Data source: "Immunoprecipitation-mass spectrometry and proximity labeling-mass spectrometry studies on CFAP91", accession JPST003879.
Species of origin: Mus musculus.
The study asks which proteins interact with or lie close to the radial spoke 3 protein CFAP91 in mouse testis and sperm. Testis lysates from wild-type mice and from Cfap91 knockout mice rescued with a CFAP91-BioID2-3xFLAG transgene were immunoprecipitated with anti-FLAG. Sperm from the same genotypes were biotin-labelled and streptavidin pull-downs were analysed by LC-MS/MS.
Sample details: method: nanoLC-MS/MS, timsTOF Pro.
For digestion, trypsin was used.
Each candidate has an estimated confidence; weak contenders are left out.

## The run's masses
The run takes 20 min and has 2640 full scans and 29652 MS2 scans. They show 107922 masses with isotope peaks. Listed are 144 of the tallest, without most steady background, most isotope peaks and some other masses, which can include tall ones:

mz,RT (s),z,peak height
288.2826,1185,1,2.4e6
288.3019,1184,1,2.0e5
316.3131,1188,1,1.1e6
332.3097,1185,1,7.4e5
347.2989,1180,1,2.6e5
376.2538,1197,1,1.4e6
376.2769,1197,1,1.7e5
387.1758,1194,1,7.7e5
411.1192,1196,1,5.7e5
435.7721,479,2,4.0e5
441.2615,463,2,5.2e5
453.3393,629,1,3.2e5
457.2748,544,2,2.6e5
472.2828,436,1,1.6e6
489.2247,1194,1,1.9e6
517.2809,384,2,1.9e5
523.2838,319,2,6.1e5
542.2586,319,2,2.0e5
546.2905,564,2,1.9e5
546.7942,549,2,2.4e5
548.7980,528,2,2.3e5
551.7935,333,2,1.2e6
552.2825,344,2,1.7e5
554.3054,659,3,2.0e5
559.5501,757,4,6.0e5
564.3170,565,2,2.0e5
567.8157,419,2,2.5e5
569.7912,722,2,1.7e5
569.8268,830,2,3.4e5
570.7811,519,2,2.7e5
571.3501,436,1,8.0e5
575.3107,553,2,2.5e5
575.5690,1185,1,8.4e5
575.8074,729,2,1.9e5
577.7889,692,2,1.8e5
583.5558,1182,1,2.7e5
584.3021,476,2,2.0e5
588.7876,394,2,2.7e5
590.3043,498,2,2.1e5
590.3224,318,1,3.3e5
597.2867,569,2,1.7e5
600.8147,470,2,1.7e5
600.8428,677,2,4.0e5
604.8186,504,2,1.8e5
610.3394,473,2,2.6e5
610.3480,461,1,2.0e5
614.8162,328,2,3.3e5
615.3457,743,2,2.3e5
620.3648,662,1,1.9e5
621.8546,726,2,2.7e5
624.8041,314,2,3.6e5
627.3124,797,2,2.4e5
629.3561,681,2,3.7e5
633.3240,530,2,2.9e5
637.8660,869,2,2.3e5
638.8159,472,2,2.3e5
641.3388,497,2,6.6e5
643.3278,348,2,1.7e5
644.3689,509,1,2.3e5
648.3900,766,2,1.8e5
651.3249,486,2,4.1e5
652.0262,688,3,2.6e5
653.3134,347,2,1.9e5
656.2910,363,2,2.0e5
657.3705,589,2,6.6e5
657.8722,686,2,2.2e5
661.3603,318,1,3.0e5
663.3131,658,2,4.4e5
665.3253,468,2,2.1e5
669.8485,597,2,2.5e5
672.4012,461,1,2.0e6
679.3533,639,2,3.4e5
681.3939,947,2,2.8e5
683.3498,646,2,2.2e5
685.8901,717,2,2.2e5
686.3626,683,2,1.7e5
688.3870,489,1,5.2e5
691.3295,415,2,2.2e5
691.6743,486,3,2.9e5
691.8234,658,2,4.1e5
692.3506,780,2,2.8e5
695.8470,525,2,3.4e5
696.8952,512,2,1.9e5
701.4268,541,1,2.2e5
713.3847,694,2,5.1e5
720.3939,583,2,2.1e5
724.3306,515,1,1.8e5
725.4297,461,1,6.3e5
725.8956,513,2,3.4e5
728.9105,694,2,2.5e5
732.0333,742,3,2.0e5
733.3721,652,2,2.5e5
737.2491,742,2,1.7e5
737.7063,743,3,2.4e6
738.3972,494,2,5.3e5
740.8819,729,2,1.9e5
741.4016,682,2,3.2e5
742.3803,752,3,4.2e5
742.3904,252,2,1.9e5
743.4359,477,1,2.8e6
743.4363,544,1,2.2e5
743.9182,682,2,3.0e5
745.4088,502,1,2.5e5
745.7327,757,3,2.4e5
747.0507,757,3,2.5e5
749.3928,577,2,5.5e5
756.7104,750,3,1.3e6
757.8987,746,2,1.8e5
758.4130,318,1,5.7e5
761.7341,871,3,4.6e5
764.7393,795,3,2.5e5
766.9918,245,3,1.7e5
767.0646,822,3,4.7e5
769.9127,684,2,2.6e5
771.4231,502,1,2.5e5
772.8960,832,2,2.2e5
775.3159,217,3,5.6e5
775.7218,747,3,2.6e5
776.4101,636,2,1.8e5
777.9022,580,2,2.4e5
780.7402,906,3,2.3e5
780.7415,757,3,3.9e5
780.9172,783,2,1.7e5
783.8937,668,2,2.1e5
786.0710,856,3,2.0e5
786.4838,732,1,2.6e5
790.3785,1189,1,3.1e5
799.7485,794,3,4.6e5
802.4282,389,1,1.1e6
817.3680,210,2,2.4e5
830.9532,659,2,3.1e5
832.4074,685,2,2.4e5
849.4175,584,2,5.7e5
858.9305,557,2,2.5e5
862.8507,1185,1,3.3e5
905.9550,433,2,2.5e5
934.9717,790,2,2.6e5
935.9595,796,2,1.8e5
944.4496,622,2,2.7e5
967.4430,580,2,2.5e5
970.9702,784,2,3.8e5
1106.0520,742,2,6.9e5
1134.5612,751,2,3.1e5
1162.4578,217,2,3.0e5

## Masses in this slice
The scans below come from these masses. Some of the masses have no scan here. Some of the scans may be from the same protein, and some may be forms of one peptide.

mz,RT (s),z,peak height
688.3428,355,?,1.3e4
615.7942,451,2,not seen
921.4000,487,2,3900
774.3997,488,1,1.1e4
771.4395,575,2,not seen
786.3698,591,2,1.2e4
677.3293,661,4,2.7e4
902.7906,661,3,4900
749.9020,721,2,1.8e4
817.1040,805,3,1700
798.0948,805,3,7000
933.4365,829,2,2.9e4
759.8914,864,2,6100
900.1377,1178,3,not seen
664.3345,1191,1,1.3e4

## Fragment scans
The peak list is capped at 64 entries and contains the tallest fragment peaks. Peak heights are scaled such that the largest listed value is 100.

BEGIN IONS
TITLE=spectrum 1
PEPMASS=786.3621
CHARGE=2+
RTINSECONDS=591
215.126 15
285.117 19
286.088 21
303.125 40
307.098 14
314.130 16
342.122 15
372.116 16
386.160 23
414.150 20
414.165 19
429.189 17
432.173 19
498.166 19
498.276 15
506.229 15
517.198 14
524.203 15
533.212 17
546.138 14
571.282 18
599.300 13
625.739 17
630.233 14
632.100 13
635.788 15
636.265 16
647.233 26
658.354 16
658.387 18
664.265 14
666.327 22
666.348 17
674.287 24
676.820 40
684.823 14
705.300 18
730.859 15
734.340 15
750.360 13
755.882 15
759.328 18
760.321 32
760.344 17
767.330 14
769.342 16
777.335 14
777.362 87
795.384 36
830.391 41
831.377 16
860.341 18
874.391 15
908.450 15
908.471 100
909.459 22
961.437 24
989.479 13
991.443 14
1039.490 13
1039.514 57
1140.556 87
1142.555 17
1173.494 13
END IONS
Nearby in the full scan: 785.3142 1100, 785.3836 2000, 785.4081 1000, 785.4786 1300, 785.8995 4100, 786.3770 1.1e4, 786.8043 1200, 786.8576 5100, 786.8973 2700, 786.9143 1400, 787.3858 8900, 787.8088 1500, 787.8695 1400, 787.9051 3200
What each peak is:
| m/z | ion |
|---|---|
| 666.348 | y5+ |
| 795.384 | y6+ +E |
| 908.471 | y7+ +L |
| 1039.514 | y8+ +M |
| 1140.556 | y9+ +T |
| 303.125 | b3+ +SNT |
| 432.173 | b4+ +E |
| 533.212 | b5+ +T |
| 664.265 | b6+ +M |
| 777.335 | b7+ +L |
| 676.820 | y11-H2O++ |
| 734.340 | y12-NH3++ |
| 285.117 | b3-H2O+ |
| 414.165 | b4-H2O+ |
| 647.233 | b6-NH3+ |
| 759.328 | b7-H2O+ |
| 760.321 | b7-NH3+ |
| 636.265 | a6+ |
| 777.362 | p-H2O++ |
Assignment: SNTETMLEEQVYK (0.99)

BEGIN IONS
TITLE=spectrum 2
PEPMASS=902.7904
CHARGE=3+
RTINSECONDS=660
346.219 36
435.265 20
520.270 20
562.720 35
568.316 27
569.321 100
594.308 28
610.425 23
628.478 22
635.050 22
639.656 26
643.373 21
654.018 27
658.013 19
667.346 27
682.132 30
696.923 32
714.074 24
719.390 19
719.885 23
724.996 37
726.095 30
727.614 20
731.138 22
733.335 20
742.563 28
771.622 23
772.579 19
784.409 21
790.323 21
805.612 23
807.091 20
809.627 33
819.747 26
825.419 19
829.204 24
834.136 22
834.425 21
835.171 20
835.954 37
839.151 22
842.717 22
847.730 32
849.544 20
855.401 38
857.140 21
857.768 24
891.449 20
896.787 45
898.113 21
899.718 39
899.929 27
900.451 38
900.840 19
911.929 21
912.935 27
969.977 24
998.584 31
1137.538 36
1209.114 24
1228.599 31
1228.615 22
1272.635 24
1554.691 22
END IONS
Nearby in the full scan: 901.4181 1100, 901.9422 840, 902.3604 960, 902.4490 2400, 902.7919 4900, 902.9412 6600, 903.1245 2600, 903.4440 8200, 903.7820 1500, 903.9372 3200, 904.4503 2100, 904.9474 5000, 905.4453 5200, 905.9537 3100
What each peak is:
| m/z | ion |
|---|---|
| 520.270 | y8++ |
| 1228.615 | y21++ |
| 435.265 | b4+ |
| 643.373 | b6+ +AH |
| 998.584 | b9+ +EII |
| 568.316 | b10++ +H |
| 719.390 | b13++ +SNT |
| 834.425 | b15++ +ET |
| 891.449 | y7-NH3+ |
| 1554.691 | y13-NH3+ |
| 346.219 | b3-H2O+ |
| 825.419 | b15-H2O++ |
| 896.787 | p-H2O+++ |
| 719.885 | b13++ iso1 |
Assignment: HILAAHEIIHSNTETMLEEQVYK (0.90)

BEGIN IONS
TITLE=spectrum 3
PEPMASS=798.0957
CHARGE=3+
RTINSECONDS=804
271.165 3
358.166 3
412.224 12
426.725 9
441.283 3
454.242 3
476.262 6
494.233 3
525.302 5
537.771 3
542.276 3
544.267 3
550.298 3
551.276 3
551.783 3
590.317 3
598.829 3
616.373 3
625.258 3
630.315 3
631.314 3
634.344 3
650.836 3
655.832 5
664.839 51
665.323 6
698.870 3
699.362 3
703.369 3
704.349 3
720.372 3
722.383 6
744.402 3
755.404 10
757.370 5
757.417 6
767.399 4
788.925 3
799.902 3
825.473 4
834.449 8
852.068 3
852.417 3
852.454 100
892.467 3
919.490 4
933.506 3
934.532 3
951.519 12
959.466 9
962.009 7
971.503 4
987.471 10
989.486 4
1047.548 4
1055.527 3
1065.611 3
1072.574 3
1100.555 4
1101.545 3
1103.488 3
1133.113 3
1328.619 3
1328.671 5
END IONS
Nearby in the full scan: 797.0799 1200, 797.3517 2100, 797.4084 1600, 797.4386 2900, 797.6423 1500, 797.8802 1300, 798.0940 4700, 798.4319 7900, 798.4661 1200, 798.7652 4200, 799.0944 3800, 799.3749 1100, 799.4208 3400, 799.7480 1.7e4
What each peak is:
| m/z | ion |
|---|---|
| 412.224 | y3+ +HQK |
| 525.302 | y4+ +I |
| 755.404 | y6+ +TE |
| 852.454 | y7+ +P |
| 426.725 | y7++ |
| 951.519 | y8+ +V |
| 476.262 | y8++ |
| 590.317 | y10++ +DI |
| 1047.548 | y19++ |
| 987.471 | b11+ |
| 494.233 | b11++ |
| 1100.555 | b12+ +I |
| 1328.671 | b14+ +LD |
| 664.839 | b14++ |
| 834.449 | y7-H2O+ |
| 933.506 | y8-H2O+ |
| 542.276 | b12-NH3++ |
| 655.832 | b14-H2O++ |
| 959.466 | a11+ |
Assignment: AGGLATTGDKDILDIVPTEIHQK (0.90)

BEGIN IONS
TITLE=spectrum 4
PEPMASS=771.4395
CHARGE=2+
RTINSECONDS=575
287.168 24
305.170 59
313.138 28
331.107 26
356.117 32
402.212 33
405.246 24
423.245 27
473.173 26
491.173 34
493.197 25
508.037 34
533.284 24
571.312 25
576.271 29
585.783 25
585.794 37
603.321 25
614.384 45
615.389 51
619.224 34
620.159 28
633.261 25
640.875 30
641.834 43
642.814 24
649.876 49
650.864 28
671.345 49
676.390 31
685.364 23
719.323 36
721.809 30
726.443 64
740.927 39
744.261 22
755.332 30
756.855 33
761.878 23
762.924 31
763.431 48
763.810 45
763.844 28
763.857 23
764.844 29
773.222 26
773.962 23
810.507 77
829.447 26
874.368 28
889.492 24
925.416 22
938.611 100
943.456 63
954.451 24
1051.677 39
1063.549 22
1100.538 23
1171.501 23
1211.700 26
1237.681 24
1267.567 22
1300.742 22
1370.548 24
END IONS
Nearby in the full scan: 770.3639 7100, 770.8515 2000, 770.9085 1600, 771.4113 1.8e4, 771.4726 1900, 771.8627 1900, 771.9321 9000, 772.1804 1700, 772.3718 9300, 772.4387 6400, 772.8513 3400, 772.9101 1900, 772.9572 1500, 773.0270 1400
What each peak is:
| m/z | ion |
|---|---|
| 614.384 | y6+ |
| 810.507 | y8+ +PV |
| 938.611 | y9+ +K |
| 1051.677 | y10+ +L |
| 1211.700 | y11+ +C[Carbamidomethyl] |
| 649.876 | y12++ +S |
| 1237.681 | b11+ |
| 287.168 | y3-H2O+ |
| 640.875 | y12-H2O++ |
| 473.173 | b4-H2O+ |
| 762.924 | p-NH3++ |
| 402.212 | internal-C[Carbamidomethyl]LK |
| 763.431 | p-NH3++ iso1 |
Assignment: [Carbamidomethyl]-SVSC[Carbamidomethyl]LKPVPIVGTK (0.60)

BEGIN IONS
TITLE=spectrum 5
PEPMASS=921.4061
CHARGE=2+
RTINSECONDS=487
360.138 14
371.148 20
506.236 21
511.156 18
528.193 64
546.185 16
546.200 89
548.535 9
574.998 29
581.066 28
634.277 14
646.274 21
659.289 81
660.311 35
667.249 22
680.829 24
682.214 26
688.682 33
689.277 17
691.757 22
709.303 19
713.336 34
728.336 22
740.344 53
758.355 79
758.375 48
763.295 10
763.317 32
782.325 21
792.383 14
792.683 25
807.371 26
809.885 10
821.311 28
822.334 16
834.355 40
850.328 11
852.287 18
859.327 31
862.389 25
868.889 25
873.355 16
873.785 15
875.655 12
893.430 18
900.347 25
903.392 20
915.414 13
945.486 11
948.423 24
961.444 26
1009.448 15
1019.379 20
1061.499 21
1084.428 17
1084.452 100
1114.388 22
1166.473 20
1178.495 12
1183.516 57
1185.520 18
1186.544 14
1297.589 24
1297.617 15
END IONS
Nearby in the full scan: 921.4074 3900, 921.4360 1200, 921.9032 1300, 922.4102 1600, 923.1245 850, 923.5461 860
What each peak is:
| m/z | ion |
|---|---|
| 634.277 | y5+ |
| 763.317 | y6+ +E |
| 834.355 | y7+ +A |
| 1084.452 | y9+ +YS |
| 1183.516 | y10+ +V |
| 360.138 | b3+ +TEE |
| 546.200 | b5+ +GE |
| 659.289 | b6+ +I |
| 758.355 | b7+ +V |
| 528.193 | b5-H2O+ |
| 740.344 | b7-H2O+ |
Assignment: TEEGEIVYSAEESENR (0.99)

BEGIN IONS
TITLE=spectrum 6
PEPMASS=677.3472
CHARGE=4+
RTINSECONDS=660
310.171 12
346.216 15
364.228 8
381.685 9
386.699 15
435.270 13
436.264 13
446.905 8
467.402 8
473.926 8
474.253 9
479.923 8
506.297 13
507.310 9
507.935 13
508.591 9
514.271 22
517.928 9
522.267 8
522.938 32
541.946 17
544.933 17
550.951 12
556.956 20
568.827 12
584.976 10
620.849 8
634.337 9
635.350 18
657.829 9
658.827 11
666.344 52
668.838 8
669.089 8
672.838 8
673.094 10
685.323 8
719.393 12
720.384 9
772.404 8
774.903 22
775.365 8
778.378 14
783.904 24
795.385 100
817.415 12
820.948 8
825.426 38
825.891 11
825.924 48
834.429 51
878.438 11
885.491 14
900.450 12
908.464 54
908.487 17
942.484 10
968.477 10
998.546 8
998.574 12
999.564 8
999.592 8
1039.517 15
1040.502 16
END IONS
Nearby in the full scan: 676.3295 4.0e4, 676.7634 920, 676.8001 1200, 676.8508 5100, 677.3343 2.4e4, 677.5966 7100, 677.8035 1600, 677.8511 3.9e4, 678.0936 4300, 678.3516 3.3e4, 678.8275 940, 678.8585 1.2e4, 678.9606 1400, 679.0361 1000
Same neutral mass as scan 2, in a different charge state and at about the same time. Shared peaks include scan 2's b4+, b9+, b13++ and b15++.
What each peak is:
| m/z | ion |
|---|---|
| 310.171 | y2+ +YK |
| 666.344 | y5+ +EQV |
| 795.385 | y6+ +E |
| 908.464 | y7+ +L |
| 1039.517 | y8+ +M |
| 364.228 | b3+ +HIL |
| 435.270 | b4+ +A |
| 772.404 | b7+ +AHE |
| 885.491 | b8+ +I |
| 998.574 | b9+ +I |
| 719.393 | b13++ |
| 479.923 | b13+++ |
| 783.904 | b14++ +E |
| 522.938 | b14+++ |
| 834.429 | b15++ +T |
| 774.903 | b14-H2O++ |
| 825.426 | b15-H2O++ |
| 825.924 | b15-NH3++ |
| 672.838 | p-H2O++++ |
| 673.094 | p-NH3++++ |
Assignment: HILAAHEIIHSNTETMLEEQVYK (0.98)

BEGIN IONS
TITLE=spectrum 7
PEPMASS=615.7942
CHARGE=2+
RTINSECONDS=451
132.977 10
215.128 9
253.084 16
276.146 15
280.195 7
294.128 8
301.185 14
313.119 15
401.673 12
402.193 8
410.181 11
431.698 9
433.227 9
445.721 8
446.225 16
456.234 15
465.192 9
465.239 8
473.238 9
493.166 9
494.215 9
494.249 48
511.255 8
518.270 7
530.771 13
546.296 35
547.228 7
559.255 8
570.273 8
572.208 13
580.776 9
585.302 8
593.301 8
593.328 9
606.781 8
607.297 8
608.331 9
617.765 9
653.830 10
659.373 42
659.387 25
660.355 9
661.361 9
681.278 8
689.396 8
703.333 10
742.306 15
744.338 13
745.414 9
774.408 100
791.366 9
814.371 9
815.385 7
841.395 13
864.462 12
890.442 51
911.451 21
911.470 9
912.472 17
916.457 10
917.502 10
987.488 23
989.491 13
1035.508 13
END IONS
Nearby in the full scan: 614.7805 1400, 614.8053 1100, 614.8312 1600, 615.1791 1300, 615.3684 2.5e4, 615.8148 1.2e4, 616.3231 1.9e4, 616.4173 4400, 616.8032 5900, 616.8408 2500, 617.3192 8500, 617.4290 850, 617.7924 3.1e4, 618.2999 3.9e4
What each peak is:
| m/z | ion |
|---|---|
| 546.296 | y5+ |
| 659.387 | y6+ +L |
| 774.408 | y7+ +D |
| 911.470 | y8+ +H |
| 456.234 | y8++ |
| 572.208 | b4+ |
| 742.306 | b6+ +LG |
| 841.395 | b7+ +V |
| 606.781 | p-H2O++ |
Assignment: [Carbamidomethyl]-DFHDLGVNTR (0.40); D[Carbamidomethyl]FHDLGVNTR (0.25)
Localization is not certain.

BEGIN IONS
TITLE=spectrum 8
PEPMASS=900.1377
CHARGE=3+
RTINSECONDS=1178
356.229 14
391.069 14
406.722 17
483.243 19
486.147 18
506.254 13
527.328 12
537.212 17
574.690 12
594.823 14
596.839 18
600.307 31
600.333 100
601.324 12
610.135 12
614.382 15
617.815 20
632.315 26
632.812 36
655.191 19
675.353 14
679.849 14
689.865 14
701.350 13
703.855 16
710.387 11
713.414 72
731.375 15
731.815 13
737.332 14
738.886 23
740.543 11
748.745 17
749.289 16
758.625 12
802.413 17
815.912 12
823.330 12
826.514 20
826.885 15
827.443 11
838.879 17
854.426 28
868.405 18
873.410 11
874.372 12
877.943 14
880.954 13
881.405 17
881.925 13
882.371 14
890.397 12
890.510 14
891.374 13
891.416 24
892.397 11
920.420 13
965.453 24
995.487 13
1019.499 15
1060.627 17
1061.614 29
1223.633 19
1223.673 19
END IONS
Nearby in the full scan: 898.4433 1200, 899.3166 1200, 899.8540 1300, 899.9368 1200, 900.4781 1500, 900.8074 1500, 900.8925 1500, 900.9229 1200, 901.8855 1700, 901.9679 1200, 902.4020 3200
What each peak is:
| m/z | ion |
|---|---|
| 600.333 | y5+ |
| 713.414 | y6+ +I |
| 826.514 | y7+ +L |
| 1223.673 | y10+ +YSF |
| 506.254 | b4+ |
| 356.229 | y3-H2O+ |
Assignment: TYLQSEEIVAELVYSFLIPEVQK (0.60)

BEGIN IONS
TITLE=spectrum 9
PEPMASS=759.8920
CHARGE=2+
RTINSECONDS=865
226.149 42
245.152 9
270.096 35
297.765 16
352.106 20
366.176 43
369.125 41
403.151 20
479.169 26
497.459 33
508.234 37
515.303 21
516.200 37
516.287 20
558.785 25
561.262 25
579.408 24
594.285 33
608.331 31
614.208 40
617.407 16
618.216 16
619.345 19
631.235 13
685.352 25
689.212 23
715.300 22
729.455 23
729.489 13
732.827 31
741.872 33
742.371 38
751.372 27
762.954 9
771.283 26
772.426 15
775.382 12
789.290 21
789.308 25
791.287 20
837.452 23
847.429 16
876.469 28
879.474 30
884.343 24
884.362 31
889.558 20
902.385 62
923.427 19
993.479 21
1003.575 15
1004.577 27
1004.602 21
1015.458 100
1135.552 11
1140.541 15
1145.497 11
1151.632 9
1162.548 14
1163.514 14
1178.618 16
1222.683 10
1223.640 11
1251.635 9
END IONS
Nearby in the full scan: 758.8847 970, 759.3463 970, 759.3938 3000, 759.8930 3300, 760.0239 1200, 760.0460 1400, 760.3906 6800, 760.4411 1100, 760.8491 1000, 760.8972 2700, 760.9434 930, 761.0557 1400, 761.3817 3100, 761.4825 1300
What each peak is:
| m/z | ion |
|---|---|
| 617.407 | y5+ |
| 1003.575 | y9+ |
| 516.200 | b4+ |
| 631.235 | b5+ +D |
| 789.290 | b7+ +GT |
| 902.385 | b8+ +I |
| 1015.458 | b9+ +L |
| 508.234 | b9++ |
| 1162.548 | b10+ +F |
| 771.283 | b7-H2O+ |
| 884.362 | b8-H2O+ |
| 751.372 | p-NH3++ |
Assignment: C[Carbamidomethyl]HAFDGTILFLPK (0.99)

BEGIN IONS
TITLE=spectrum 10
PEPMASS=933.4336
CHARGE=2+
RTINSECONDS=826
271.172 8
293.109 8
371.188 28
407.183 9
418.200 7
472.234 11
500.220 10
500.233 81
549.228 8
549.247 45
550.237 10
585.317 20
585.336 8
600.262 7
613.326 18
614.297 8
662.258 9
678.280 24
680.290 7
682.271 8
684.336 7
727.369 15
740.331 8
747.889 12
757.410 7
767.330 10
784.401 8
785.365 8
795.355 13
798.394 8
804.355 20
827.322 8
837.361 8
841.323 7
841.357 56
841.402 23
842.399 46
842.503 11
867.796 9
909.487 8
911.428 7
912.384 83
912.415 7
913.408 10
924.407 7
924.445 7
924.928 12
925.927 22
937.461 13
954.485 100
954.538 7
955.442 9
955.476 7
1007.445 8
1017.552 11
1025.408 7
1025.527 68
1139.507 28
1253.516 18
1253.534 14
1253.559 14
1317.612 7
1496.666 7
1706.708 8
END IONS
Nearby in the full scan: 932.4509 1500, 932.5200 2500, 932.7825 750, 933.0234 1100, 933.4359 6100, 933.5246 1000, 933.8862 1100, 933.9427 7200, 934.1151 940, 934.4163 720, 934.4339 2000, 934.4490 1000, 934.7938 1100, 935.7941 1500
What each peak is:
| m/z | ion |
|---|---|
| 418.200 | y3+ +ENR |
| 549.247 | y4+ +M |
| 678.280 | y5+ +E |
| 841.357 | y6+ +Y |
| 912.384 | y7+ +A |
| 1139.507 | y9+ +NI |
| 1253.559 | y10+ +N |
| 371.188 | b3+ +[Carbamidomethyl]-IAE |
| 500.233 | b4+ +E |
| 613.326 | b5+ +I |
| 727.369 | b6+ +N |
| 841.402 | b7+ +N |
| 954.485 | b8+ +I |
| 1025.527 | b9+ +A |
| 1317.612 | b11+ +YE |
| 1007.445 | y8-H2O+ |
| 804.355 | y13-NH3++ |
| 937.461 | b8-NH3+ |
| 924.445 | p-H2O++ |
| 924.928 | p-NH3++ |
Assignment: [Carbamidomethyl]-IAEEINNIAYEMENR (0.70)

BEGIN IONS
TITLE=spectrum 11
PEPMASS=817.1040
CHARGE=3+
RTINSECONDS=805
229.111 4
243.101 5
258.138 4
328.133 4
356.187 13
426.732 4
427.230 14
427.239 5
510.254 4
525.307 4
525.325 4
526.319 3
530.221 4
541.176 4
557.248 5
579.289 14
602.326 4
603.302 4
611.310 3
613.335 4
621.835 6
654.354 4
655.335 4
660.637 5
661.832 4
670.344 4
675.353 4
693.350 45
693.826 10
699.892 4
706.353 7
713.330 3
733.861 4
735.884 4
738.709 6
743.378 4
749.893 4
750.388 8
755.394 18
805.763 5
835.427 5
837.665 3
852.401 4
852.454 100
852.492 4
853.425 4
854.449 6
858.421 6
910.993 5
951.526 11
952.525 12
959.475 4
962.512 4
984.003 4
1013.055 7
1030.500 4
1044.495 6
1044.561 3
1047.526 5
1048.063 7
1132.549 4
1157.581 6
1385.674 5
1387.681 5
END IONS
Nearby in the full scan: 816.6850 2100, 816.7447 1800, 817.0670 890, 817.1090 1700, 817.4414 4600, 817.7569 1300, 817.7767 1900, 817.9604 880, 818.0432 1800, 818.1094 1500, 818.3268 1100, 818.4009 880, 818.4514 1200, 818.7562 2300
Compared with scan 3, the neutral mass is about 57.02 Da heavier. The peaks in common include that scan's y4+, y6+, y7+, y7++ and y8+. Moved by the same mass, divided by the ion's charge: scan 3's b11+ to 1044.495, b12+ to 1157.581, b14+ to 1385.674, b14++ to 693.350.
What each peak is:
| m/z | ion |
|---|---|
| 525.307 | y4+ |
| 654.354 | y5+ +E |
| 755.394 | y6+ +T |
| 852.454 | y7+ +P |
| 426.732 | y7++ |
| 951.526 | y8+ +V |
| 910.993 | y16++ |
| 356.187 | b4+ |
| 427.230 | b5+ +A |
| 1044.495 | b11+ |
| 1157.581 | b12+ +I |
| 579.289 | b12++ |
| 1385.674 | b14+ +LD |
| 693.350 | b14++ |
| 749.893 | b15++ +I |
| 835.427 | y7-NH3+ |
| 952.525 | y17-H2O++ |
| 611.310 | b7-H2O+ |
| 706.353 | internal-PTEIHQ |
Assignment: [Carbamidomethyl]-AGGLATTGDKDILDIVPTEIHQK (0.65)

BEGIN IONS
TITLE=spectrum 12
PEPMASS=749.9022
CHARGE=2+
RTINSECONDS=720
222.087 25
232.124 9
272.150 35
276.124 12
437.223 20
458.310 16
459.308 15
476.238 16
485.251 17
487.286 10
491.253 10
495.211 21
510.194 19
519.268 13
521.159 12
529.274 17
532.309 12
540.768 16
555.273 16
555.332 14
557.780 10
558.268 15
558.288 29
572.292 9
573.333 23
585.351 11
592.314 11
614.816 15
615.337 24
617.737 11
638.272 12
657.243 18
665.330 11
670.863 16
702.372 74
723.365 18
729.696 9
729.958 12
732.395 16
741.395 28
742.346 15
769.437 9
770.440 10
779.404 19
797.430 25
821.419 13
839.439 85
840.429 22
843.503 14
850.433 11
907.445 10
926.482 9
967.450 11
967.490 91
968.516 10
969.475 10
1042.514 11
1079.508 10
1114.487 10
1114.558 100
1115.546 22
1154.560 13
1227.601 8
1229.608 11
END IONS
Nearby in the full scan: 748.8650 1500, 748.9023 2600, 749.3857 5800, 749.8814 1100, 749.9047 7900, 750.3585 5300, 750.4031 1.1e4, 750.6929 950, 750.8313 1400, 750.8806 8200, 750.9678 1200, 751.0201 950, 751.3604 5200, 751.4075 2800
What each peak is:
| m/z | ion |
|---|---|
| 458.310 | y4+ |
| 573.333 | y5+ +D |
| 702.372 | y6+ +E |
| 839.439 | y7+ +H |
| 967.490 | y8+ +Q |
| 1114.558 | y9+ +F |
| 557.780 | y9++ |
| 670.863 | y11++ +LL |
| 532.309 | b5+ |
| 797.430 | b7+ +QH |
| 926.482 | b8+ +E |
| 1154.560 | b10+ +DL |
| 555.332 | y5-H2O+ |
| 821.419 | y7-H2O+ |
| 779.404 | b7-H2O+ |
| 741.395 | p-NH3++ |
| 510.194 | internal-QHED |
Assignment: SALLFQHEDLIGR (0.99)

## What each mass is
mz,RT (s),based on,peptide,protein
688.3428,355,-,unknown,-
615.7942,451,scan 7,[Carbamidomethyl]-DFHDLGVNTR (only a guess),"Piwil1, if the peptide is right"
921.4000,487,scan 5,TEEGEIVYSAEESENR,Hnrnpll
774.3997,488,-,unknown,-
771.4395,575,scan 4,[Carbamidomethyl]-SVSC[Carbamidomethyl]LKPVPIVGTK (uncertain),"Sccpdh, if the peptide is right"
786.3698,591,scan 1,SNTETMLEEQVYK,Cfap91
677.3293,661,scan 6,HILAAHEIIHSNTETMLEEQVYK,Cfap91
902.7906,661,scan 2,HILAAHEIIHSNTETMLEEQVYK,Cfap91
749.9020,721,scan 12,SALLFQHEDLIGR,Piwil1
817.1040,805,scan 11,[Carbamidomethyl]-AGGLATTGDKDILDIVPTEIHQK (uncertain),"Fbp1, if the peptide is right"
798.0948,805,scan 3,AGGLATTGDKDILDIVPTEIHQK,Fbp1
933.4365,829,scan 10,[Carbamidomethyl]-IAEEINNIAYEMENR (uncertain),"Cfap91, if the peptide is right"
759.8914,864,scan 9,C[Carbamidomethyl]HAFDGTILFLPK,Piwil1
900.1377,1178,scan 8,TYLQSEEIVAELVYSFLIPEVQK (uncertain),"Cfap91, if the peptide is right"
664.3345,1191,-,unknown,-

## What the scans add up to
- Scans 1, 2 and 6: 2 peptides of Cilia- and flagella-associated protein 91 (Cfap91, Q8BRC6). These scans cover residues 721-743 of its 783 residues. Scans 8 and 10 may belong here too.
- Scans 9 and 12: 2 peptides of Piwi-like protein 1 (Piwil1, Q9JMB7). These scans cover residues 148-173 of its 862 residues. Scan 7 may belong here too.